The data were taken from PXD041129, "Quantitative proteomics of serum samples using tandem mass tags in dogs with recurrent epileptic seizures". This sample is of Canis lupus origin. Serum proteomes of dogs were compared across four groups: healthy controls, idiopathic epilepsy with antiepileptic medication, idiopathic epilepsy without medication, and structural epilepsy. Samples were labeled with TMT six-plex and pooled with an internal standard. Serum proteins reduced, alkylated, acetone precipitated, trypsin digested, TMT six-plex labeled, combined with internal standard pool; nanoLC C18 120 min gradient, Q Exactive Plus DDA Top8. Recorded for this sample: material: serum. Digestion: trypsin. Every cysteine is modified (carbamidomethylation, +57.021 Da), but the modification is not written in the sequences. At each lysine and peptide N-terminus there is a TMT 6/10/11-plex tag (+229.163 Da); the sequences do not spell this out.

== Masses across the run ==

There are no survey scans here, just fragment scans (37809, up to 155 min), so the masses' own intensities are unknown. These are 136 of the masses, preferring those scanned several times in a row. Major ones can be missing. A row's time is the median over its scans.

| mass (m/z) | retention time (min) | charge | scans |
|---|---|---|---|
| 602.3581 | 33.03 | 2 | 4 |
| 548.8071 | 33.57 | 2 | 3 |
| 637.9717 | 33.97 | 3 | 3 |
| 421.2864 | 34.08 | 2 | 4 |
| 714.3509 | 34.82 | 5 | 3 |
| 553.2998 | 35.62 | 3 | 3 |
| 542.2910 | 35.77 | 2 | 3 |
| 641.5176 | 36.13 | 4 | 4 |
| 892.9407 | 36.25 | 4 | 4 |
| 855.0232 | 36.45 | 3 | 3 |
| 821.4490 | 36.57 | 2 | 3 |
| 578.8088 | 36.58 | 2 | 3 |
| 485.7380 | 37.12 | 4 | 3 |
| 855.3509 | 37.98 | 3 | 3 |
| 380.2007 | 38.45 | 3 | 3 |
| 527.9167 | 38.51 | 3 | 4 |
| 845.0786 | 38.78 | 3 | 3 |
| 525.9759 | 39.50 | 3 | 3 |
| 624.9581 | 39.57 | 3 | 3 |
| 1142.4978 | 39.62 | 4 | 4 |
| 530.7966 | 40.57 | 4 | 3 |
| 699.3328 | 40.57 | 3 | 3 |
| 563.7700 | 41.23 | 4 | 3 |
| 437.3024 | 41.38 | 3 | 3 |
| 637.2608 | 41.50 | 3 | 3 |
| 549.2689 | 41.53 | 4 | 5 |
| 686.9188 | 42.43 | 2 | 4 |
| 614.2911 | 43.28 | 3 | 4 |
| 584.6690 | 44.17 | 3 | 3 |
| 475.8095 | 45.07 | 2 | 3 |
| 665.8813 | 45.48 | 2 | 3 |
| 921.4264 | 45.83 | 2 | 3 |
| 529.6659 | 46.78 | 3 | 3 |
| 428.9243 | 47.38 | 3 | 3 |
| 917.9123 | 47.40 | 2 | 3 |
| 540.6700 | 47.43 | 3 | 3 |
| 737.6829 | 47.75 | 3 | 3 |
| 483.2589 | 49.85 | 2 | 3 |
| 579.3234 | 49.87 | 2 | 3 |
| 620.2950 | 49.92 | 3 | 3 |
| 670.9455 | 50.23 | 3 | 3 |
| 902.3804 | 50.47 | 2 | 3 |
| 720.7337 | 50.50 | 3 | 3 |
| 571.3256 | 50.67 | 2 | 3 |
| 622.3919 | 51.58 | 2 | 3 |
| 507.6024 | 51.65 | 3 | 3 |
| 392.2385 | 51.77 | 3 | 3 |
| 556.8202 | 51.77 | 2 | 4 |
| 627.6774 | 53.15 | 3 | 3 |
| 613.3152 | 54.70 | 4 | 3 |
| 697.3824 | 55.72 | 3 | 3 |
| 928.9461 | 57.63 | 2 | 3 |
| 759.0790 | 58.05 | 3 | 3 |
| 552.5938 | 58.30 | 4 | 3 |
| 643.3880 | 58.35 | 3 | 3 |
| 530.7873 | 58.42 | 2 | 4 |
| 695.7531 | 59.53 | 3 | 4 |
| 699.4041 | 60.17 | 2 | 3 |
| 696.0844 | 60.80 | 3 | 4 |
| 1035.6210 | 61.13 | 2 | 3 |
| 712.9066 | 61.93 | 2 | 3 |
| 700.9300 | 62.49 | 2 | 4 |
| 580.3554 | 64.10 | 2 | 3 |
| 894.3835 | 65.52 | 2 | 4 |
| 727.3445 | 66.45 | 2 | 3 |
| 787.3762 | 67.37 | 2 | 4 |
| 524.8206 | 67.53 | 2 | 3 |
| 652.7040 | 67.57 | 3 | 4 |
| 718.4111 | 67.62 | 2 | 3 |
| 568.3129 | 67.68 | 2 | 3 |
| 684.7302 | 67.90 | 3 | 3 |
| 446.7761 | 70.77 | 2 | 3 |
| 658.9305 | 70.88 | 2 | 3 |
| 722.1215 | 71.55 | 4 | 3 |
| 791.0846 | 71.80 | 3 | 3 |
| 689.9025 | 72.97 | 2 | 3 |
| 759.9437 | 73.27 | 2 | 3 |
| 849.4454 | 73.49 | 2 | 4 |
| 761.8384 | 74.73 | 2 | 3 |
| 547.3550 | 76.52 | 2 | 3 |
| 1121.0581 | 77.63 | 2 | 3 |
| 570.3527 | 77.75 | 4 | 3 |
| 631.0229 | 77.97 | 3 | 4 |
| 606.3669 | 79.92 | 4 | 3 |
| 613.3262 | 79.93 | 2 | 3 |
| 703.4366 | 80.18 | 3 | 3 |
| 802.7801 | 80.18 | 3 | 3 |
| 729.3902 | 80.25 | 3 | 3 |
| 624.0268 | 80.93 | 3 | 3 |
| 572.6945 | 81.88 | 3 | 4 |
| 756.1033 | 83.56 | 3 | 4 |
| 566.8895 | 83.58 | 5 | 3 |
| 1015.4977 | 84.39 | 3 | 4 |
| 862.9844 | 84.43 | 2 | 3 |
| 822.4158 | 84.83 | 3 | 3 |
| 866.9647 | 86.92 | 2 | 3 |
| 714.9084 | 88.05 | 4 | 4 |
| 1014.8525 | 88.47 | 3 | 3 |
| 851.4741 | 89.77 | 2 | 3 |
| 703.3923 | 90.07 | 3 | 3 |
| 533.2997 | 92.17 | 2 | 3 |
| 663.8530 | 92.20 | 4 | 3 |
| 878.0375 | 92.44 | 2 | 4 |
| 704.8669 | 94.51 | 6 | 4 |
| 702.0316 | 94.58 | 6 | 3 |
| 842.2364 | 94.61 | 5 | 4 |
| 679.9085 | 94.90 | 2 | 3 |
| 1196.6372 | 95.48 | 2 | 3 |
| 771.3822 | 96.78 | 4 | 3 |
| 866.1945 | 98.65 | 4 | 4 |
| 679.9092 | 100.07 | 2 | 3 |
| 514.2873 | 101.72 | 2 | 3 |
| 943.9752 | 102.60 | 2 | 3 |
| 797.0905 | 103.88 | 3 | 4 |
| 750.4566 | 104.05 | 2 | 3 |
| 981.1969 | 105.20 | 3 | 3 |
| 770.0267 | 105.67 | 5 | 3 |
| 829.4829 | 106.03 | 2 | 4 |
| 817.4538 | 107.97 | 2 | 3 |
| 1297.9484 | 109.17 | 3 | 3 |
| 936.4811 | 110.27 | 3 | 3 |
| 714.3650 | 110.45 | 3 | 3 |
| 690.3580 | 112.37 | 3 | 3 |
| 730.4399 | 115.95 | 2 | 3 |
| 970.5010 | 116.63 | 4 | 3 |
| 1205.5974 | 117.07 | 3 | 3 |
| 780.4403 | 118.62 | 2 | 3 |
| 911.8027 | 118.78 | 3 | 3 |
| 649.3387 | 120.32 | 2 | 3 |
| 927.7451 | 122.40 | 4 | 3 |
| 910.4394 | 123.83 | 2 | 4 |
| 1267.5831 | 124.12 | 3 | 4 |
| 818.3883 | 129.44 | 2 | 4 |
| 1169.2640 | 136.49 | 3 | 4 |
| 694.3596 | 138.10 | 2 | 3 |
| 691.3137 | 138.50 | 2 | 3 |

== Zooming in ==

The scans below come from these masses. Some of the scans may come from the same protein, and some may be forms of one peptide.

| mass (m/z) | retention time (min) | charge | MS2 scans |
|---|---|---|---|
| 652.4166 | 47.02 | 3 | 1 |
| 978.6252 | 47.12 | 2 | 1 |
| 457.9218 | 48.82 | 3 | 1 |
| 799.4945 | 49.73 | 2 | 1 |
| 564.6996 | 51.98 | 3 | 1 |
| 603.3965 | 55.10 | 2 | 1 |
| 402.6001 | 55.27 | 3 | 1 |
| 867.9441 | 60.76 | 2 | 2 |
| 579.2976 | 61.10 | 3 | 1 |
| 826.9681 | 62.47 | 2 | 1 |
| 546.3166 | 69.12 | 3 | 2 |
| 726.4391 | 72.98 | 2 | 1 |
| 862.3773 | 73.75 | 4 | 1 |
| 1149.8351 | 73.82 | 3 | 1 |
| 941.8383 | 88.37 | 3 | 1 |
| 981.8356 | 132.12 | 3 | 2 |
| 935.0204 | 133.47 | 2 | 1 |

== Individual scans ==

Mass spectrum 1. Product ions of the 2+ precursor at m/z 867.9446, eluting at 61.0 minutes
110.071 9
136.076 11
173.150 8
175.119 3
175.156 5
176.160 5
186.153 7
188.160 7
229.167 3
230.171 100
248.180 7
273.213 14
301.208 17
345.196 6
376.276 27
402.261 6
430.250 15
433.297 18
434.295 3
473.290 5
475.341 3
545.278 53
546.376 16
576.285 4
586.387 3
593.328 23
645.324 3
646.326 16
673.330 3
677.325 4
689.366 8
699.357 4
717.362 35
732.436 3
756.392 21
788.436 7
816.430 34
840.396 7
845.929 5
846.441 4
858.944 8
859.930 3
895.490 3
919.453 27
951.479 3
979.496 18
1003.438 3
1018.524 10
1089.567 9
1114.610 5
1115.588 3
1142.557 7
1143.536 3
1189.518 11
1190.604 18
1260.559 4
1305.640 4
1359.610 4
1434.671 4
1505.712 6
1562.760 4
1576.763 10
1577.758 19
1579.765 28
Best match: AEDTAVYYCGK
Confidence: confident, 99%
Matched peaks:
230.171	intact tag
545.278	b3
717.362	b5
816.430	b6
919.453	y5
376.276	y1
593.328	y3
756.392	y4
433.297	y2
979.496	b7
1190.604	y8
301.208	b1
646.326	b4
430.250	b2
273.213	a1
136.076	immonium Y
1018.524	y6
1089.567	y7
689.366	a5
858.944	precursor-H2O++
788.436	a6
1142.557	b8
1434.671	y10
1359.610	b10
1305.640	y9
699.357	b5-H2O

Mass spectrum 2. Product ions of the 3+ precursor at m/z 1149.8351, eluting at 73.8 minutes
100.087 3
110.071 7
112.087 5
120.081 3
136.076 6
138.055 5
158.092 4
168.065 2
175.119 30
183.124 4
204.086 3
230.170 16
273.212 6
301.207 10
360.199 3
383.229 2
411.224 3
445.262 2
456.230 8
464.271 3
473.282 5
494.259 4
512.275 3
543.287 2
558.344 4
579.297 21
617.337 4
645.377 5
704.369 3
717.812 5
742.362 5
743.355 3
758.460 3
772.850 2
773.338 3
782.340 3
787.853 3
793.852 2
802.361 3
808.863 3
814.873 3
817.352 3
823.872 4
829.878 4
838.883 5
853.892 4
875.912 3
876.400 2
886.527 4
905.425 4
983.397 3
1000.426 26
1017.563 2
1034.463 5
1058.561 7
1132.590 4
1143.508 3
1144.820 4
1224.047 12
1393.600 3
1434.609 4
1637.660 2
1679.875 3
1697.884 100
Best match: AYDYYETEEFTIEEYRDPCSAESGHR via the M+1 peak
Confidence: confident, 99%
Matched peaks:
175.119	y1
1000.426	y9
579.297	b3
230.170	intact tag
1224.047	b17++
301.207	b1
456.230	y4
110.071	immonium H
136.076	immonium Y
273.212	a1
717.812	y12++
112.087	immonium R-NH3
742.362	b4
1034.463	b6
905.425	b5
1434.609	y12
158.092	y1-NH3
120.081	immonium F
1393.600	b9
464.271	b2
1143.508	precursor-H2O+++
983.397	y9-NH3
782.340	y13++

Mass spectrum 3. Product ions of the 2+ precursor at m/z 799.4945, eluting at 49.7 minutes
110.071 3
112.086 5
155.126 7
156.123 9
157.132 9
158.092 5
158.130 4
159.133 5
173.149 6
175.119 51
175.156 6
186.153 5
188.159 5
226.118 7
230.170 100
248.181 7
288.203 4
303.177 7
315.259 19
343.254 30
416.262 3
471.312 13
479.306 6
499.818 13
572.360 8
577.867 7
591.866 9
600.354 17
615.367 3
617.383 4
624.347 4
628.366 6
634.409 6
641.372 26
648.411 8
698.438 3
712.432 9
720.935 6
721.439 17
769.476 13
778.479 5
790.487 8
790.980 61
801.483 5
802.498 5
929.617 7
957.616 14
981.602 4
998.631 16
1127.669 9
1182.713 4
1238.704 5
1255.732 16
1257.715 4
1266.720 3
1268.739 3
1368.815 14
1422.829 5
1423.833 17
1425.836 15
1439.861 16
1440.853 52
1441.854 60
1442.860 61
Best match: LQEKPQIQR
Confidence: confident, 99%
Matched peaks:
230.170	intact tag
790.980	precursor-NH3++
175.119	y1
343.254	b1
641.372	y5
315.259	a1
600.354	b3
1255.732	y8
998.631	y6
957.616	b4
499.818	y6++
471.312	b2
1127.669	y7
591.866	b6++
712.432	b8++
648.411	b7++
572.360	a3
790.487	precursor-H2O++
226.118	int. PQ
303.177	y2
929.617	a4
628.366	y8++
479.306	b4++
112.086	immonium R-NH3
1238.704	y8-NH3
158.092	y1-NH3
624.347	y5-NH3
981.602	y6-NH3
1182.713	b6
416.262	y3
615.367	int. QEK

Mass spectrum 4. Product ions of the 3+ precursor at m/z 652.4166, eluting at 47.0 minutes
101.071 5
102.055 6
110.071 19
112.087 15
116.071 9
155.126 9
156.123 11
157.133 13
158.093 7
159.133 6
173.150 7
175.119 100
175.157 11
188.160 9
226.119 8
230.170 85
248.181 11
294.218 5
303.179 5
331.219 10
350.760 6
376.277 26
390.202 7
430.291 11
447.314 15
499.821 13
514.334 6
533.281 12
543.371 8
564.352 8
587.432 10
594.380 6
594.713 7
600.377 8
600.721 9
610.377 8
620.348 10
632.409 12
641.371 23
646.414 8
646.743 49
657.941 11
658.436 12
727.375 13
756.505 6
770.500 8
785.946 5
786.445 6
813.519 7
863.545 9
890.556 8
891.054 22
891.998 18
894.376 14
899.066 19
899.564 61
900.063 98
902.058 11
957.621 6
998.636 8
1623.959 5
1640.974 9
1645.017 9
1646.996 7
Against scan 3, the neutral mass is about 357.25 Da heavier. Recurring here: scan 3's y1, y2, y5, y6 and y6++. Moved by the same mass, divided by the ion's charge: scan 3's b3 to 957.621 (b4 here), b4++ to 657.941 (b5++ here), b6++ to 770.500 (b7++ here).
Best match: KLQEKPQIQR
Confidence: confident, 99%
Matched peaks:
175.119	y1
230.170	intact tag
646.743	precursor-NH3+++
641.371	y5
112.087	immonium R-NH3
499.821	y6++
657.941	b5++
587.432	b1
770.500	b7++
646.414	precursor-H2O+++
998.636	y6
158.093	y1-NH3
957.621	b4
350.760	b2++
102.055	immonium E
294.218	b1++
303.179	y2
101.071	immonium Q

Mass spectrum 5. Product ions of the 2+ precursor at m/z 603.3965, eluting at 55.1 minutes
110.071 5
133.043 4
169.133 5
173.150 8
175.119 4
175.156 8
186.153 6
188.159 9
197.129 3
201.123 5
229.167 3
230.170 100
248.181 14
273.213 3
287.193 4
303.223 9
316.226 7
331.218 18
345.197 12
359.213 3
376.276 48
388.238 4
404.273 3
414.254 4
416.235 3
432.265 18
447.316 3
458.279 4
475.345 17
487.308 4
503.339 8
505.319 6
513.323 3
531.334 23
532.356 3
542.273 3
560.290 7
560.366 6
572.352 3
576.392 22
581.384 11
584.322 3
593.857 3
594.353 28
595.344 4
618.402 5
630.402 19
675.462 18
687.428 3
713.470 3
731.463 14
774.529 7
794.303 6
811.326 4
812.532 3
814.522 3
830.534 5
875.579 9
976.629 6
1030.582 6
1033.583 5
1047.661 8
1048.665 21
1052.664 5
Best match: TTVVTVK
Confidence: confident, 99%
Matched peaks:
230.170	intact tag
376.276	y1
531.334	b3
576.392	y3
630.402	b4
432.265	b2
331.218	b1
675.462	y4
475.345	y2
875.579	y6
303.223	a1
503.339	a3
774.529	y5
414.254	b2-H2O
404.273	a2
513.323	b3-H2O

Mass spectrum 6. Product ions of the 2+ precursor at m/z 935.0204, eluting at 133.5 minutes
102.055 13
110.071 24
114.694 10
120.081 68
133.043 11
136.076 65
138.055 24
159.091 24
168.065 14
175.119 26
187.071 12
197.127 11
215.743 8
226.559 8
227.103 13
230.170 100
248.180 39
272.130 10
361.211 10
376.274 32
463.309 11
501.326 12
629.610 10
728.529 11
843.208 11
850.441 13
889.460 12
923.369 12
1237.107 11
Best match: unknown

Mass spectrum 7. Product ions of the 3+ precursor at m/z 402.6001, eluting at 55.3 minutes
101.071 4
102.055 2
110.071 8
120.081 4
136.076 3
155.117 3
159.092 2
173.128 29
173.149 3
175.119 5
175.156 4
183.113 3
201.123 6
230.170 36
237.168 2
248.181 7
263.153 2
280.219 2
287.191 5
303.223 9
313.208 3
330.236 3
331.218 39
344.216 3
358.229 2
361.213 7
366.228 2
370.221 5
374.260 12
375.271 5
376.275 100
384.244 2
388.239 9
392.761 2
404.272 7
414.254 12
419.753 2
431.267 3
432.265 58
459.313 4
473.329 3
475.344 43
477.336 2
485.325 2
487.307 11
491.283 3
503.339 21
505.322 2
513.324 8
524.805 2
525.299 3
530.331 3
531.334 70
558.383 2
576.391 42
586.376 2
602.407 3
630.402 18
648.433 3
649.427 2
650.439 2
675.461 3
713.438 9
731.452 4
The same neutral mass as scan 5, in a different charge state and at about the same time. Shared peaks include scan 5's b1, b2, b3, b4, y1, y2, y3 and y4.
Best match: TTVVTVK
Confidence: confident, 99%
Matched peaks:
376.275	y1
531.334	b3
432.265	b2
475.344	y2
576.391	y3
331.218	b1
230.170	intact tag
173.128	int. TV-CO
503.339	a3
630.402	b4
414.254	b2-H2O
303.223	a1
713.438	b5-H2O
513.324	b3-H2O
404.272	a2
201.123	int. TV
731.452	b5
675.461	y4
183.113	int. TV-H2O
602.407	a4
558.383	y3-H2O

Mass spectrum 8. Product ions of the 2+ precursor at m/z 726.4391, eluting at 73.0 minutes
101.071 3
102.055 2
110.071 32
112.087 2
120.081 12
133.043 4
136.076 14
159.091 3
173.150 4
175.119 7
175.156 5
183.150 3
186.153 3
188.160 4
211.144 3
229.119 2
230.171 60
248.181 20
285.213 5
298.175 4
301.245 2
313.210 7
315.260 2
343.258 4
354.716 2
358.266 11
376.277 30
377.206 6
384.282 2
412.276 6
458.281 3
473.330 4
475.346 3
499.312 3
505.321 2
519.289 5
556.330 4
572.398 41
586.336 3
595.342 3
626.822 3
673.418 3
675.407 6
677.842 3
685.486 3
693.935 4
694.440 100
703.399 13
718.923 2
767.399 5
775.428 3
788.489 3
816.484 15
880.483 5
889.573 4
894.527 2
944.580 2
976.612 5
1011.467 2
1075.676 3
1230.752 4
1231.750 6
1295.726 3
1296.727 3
Best match: M(ox)VSGFIPVK
Confidence: confident, 99%
Matched peaks:
694.440	precursor-CH4SO++
230.171	intact tag
572.398	y3
376.277	y1
816.484	b6-CH4SO
703.399	b5-CH4SO
120.081	immonium F
358.266	y1-H2O
377.206	b1
412.276	b2-CH4SO
976.612	y7
880.483	b6
767.399	b5
556.330	b4-CH4SO
889.573	y6
685.486	y4
1075.676	y8
475.346	y2
499.312	b3-CH4SO

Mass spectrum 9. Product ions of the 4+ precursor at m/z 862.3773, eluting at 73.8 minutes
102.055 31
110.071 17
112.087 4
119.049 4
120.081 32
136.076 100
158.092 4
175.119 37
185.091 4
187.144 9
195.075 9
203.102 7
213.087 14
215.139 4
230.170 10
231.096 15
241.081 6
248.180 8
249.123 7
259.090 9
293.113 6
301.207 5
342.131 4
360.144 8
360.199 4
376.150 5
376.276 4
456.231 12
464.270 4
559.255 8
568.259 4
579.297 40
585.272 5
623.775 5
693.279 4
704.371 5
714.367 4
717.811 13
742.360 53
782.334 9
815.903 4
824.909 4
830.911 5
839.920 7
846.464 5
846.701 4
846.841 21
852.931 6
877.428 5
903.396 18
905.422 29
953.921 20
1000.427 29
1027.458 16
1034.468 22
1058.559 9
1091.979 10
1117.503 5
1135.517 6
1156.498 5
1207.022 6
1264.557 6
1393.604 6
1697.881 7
Best match: AYDYYETEEFTIEEYRDPCSAESGHR
Confidence: confident, 99%
Matched peaks:
136.076	immonium Y
742.360	b4
579.297	b3
175.119	y1
120.081	immonium F
102.055	immonium E
1000.427	y9
905.422	b5
1034.468	b6
953.921	y16++
903.396	y15++
110.071	immonium H
1027.458	y17++
231.096	int. ET
213.087	int. DP
717.811	y12++
456.231	y4
1091.979	y18++
230.170	intact tag
259.090	int. EE
782.334	y13++
187.144	int. TI-CO
203.102	int. ET-CO
249.123	int. FT
293.113	int. YE
1135.517	b7
1393.604	b9
1264.557	b8
241.081	int. EE-H2O
1207.022	y20++
1117.503	b7-H2O
877.428	a5
301.207	b1
1156.498	y19++
585.272	y5
464.270	b2
215.139	int. TI
185.091	int. DP-CO
112.087	immonium R-NH3
158.092	y1-NH3
714.367	a4

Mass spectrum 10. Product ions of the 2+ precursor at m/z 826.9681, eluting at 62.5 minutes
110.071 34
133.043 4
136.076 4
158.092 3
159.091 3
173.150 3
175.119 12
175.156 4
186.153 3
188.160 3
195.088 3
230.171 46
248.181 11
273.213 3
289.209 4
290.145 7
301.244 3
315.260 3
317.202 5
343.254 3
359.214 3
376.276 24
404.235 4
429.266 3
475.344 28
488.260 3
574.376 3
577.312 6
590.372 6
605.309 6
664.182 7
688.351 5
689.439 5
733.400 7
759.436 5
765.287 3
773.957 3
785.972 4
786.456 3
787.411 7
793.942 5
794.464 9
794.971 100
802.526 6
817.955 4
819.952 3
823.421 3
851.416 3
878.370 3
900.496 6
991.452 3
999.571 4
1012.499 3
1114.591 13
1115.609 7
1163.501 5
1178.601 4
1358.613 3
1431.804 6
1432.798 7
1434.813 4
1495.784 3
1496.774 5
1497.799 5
Best match: SSSNM(ox)VIVDVK
Confidence: confident, 99%
Matched peaks:
794.971	precursor-CH4SO++
230.171	intact tag
475.344	y2
376.276	y1
1114.591	b9-CH4SO
787.411	b6-CH4SO
605.309	b4
590.372	y3
802.526	y5
900.496	b7-CH4SO
577.312	a4
317.202	b1
689.439	y4
688.351	b5-CH4SO
1178.601	b9
404.235	b2
999.571	b8-CH4SO
289.209	a1
851.416	b6
823.421	a6

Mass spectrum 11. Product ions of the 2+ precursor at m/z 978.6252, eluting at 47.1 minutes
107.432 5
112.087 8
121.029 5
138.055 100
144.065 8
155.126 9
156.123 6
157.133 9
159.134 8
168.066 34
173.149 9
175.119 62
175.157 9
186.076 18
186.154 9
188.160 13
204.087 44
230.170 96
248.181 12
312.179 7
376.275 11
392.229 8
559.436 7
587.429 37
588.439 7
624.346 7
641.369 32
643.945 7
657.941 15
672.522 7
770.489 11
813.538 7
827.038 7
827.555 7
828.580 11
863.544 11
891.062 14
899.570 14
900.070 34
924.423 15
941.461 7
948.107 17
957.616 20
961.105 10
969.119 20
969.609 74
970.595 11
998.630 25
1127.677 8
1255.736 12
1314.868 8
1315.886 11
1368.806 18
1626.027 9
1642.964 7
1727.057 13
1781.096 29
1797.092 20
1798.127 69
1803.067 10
Best match: KLQEKPQIQR via the M+1 peak
Confidence: confident, 99%
Matched peaks:
230.170	intact tag
969.609	precursor-NH3++
175.119	y1
587.429	b1
641.369	y5
1781.096	b9
998.630	y6
969.119	precursor-H2O++
957.616	b4
1368.806	y9
657.941	b5++
891.062	b9++
1255.736	y8
770.489	b7++
828.580	b3
1127.677	y7
112.087	immonium R-NH3
1314.868	b5
672.522	a2
827.038	b8++
559.436	a1
624.346	y5-NH3

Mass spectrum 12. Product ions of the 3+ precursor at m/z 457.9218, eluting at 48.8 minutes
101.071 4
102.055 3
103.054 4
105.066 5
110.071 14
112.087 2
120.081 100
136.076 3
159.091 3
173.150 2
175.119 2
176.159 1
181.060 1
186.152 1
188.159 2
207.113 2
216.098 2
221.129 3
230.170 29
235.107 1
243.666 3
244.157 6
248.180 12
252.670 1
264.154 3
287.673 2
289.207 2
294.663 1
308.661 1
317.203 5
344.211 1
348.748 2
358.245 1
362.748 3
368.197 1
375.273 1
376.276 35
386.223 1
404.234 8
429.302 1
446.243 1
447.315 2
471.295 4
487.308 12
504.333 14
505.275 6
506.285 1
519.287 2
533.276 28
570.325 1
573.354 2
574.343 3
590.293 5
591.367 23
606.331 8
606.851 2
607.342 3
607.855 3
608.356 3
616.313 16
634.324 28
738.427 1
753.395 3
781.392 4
Best match: SSETFSQK
Confidence: confident, 99%
Matched peaks:
120.081	immonium F
376.276	y1
230.170	intact tag
533.276	b3
634.324	b4
591.367	y3
616.313	b4-H2O
504.333	y2
487.308	y2-NH3
606.331	a4
404.234	b2
244.157	y2-NH3++
317.203	b1
781.392	b5
101.071	immonium Q
574.343	y3-NH3
753.395	a5
102.055	immonium E
216.098	int. SQ
573.354	y3-H2O
289.207	a1
207.113	int. FS-CO
287.673	y3-NH3++
386.223	b2-H2O
235.107	int. FS
738.427	y4
252.670	y2++

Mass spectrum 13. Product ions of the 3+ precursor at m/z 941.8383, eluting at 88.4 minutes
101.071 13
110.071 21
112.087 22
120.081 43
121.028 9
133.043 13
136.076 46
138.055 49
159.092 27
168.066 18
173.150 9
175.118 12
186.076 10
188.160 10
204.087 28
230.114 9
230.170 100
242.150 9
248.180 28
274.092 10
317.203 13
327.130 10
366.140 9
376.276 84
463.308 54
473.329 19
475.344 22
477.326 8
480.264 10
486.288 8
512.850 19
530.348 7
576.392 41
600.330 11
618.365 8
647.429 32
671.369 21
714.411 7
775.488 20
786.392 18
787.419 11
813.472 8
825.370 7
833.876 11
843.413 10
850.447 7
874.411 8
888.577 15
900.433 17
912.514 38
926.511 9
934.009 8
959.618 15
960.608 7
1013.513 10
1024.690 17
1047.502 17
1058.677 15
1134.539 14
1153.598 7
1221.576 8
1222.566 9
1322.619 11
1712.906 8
Best match: QQNAN(deam)GGFSSTQDTVVALQALSK
Confidence: confident, 99%
Matched peaks:
230.170	intact tag
376.276	y1
463.308	y2
120.081	immonium F
576.392	y3
647.429	y4
671.369	b4
775.488	y5
786.392	b5
900.433	b7
1047.502	b8
1058.677	y8
959.618	y7
888.577	y6
1134.539	b9
101.071	immonium Q
600.330	b3
1322.619	b11
843.413	b6
1221.576	b10
486.288	b2

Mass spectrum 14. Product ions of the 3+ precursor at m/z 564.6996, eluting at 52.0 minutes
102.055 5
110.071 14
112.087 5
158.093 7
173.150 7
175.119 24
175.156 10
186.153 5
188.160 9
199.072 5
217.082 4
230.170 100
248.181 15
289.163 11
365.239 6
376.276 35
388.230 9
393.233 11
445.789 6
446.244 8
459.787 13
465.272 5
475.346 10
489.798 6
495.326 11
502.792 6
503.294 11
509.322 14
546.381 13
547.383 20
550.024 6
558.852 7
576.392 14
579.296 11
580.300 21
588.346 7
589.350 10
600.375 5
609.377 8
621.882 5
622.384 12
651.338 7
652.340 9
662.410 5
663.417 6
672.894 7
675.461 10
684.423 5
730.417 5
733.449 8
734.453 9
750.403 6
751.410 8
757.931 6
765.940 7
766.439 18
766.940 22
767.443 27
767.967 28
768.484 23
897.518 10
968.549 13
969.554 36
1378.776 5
Compared with scan 7, this peptide measures about 486.30 Da heavier. Recurring here: scan 7's y1, y2, y3 and y4.
Best match: EKTTVVTVK
Confidence: fairly confident, 90%
Matched peaks:
230.170	intact tag
376.276	y1
576.392	y3
509.322	b5++
459.787	b4++
475.346	y2
675.461	y4
609.377	b7++
558.852	b6++
102.055	immonium E
600.375	b7-H2O++

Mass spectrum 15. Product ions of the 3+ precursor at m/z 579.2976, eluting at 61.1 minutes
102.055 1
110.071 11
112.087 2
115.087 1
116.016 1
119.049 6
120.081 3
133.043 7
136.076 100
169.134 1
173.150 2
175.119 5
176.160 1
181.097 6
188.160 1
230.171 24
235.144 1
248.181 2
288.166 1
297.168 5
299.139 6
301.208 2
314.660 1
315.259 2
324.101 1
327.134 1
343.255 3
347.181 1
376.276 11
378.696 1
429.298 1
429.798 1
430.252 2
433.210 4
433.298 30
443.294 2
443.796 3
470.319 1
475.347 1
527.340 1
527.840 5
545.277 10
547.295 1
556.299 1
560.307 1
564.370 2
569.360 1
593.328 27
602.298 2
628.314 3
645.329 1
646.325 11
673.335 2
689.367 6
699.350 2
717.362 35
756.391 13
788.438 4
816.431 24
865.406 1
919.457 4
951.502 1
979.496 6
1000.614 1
Best match: AEDTAVYYCGK via the M+1 peak
Confidence: confident, 99%
Matched peaks:
136.076	immonium Y
717.362	b5
433.298	y2
593.328	y3
816.431	b6
230.171	intact tag
756.391	y4
646.325	b4
376.276	y1
545.277	b3
133.043	immonium C(cam)
299.139	int. YY-CO
979.496	b7
689.367	a5
297.168	y3++
788.438	a6
919.457	y5
628.314	b4-H2O
699.350	b5-H2O
301.208	b1
430.252	b2
951.502	a7
378.696	y4++
102.055	immonium E
327.134	int. YY
324.101	int. YC

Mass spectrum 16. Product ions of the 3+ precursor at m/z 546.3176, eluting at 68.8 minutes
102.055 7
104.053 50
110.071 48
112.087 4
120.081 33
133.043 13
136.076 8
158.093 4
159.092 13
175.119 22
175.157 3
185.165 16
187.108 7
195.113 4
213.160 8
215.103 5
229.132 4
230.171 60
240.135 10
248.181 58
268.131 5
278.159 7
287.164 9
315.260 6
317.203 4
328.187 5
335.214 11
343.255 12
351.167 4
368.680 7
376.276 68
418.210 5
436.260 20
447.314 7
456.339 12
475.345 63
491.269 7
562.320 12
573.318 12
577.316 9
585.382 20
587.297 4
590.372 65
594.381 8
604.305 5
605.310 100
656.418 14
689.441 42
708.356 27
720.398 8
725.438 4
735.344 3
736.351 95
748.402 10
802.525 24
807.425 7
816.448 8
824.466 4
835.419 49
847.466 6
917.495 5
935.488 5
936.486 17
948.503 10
Compared with scan 10, this peptide measures about 15.99 Da lighter. Shared peaks include scan 10's b1, b4, y1, y2, y3, y4 and y5. Shifted by that mass: scan 10's b6 to 835.419.
Best match: SSSNMVIVDVK
Confidence: confident, 99%
Matched peaks:
605.310	b4
736.351	b5
376.276	y1
590.372	y3
475.345	y2
230.171	intact tag
104.053	immonium M
835.419	b6
689.441	y4
708.356	a5
802.525	y5
185.165	int. VI-CO
948.503	b7
577.316	a4
213.160	int. VI
491.269	b3
807.425	a6
187.108	int. VD-CO
215.103	int. VD
328.187	int. IVD
317.203	b1
587.297	b4-H2O

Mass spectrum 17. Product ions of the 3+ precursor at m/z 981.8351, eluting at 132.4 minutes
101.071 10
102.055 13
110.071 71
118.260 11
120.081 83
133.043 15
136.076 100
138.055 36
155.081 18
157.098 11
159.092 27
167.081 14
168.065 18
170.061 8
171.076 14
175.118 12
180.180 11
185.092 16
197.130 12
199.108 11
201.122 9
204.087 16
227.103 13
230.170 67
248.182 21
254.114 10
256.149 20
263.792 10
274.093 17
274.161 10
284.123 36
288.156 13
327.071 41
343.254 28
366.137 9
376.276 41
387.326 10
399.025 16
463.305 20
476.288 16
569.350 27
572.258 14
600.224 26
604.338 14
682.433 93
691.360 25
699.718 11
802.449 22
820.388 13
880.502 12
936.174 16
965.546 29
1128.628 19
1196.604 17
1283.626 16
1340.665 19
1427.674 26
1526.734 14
Best match: LPEIPGEYSTTVSGSGCVYLQTSLR
Confidence: confident, 99%
Matched peaks:
136.076	immonium Y
682.433	b4
230.170	intact tag
284.123	int. PGE
965.546	b7
343.254	b1
569.350	b3
1427.674	y13
1340.665	y12
1128.628	b8
1196.604	y10
476.288	y4
1283.626	y11
133.043	immonium C(cam)
1526.734	y14
604.338	y5
288.156	int. TVS
102.055	immonium E
880.502	y7
175.118	y1
101.071	immonium Q

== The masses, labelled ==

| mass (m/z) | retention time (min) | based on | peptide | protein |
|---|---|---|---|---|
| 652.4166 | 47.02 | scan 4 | KLQEKPQIQR | Pregnancy zone protein-like (A0A8C0NZB9) |
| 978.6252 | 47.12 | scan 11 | KLQEKPQIQR via the M+1 peak | Pregnancy zone protein-like (A0A8C0NZB9) |
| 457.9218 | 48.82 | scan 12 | SSETFSQK | Pregnancy zone protein-like (A0A8C0NZB9) |
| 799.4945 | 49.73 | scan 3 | LQEKPQIQR | Pregnancy zone protein-like (A0A8C0NZB9) |
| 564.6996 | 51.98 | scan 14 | EKTTVVTVK | Pregnancy zone protein-like (A0A8C0NZB9) |
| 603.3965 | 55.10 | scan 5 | TTVVTVK | Pregnancy zone protein-like (A0A8C0NZB9) |
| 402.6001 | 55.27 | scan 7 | TTVVTVK | Pregnancy zone protein-like (A0A8C0NZB9) |
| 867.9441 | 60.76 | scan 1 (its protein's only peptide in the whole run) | AEDTAVYYCGK | Ig-like domain-containing protein (A0A8I3S0G9) (rests on one peptide) |
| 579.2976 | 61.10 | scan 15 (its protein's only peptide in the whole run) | AEDTAVYYCGK via the M+1 peak | Ig-like domain-containing protein (A0A8I3S0G9) (rests on one peptide) |
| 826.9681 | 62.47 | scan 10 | SSSNM(ox)VIVDVK | Pregnancy zone protein-like (A0A8C0NZB9) |
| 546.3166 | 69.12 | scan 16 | SSSNMVIVDVK | Pregnancy zone protein-like (A0A8C0NZB9) |
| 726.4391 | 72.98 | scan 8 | M(ox)VSGFIPVK | Pregnancy zone protein-like (A0A8C0NZB9) |
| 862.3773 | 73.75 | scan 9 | AYDYYETEEFTIEEYRDPCSAESGHR | Pregnancy zone protein-like (A0A8C0NZB9) |
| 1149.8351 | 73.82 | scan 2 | AYDYYETEEFTIEEYRDPCSAESGHR via the M+1 peak | Pregnancy zone protein-like (A0A8C0NZB9) |
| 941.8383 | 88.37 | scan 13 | QQNAN(deam)GGFSSTQDTVVALQALSK | Pregnancy zone protein-like (A0A8C0NZB9) |
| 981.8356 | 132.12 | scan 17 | LPEIPGEYSTTVSGSGCVYLQTSLR | Pregnancy zone protein-like (A0A8C0NZB9) |
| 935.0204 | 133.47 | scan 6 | not assigned | - |

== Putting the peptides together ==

- Scans 2, 3, 4, 5, 7, 8, 9, 10, 11, 12, 13, 14, 16 and 17: 10 peptides of Pregnancy zone protein-like (LOC611458, A0A8C0NZB9). These scans cover residues 1242-1264, 1274-1290, 1306-1330, 1376-1395, 1400-1409 and 1451-1476 of its 1478 residues.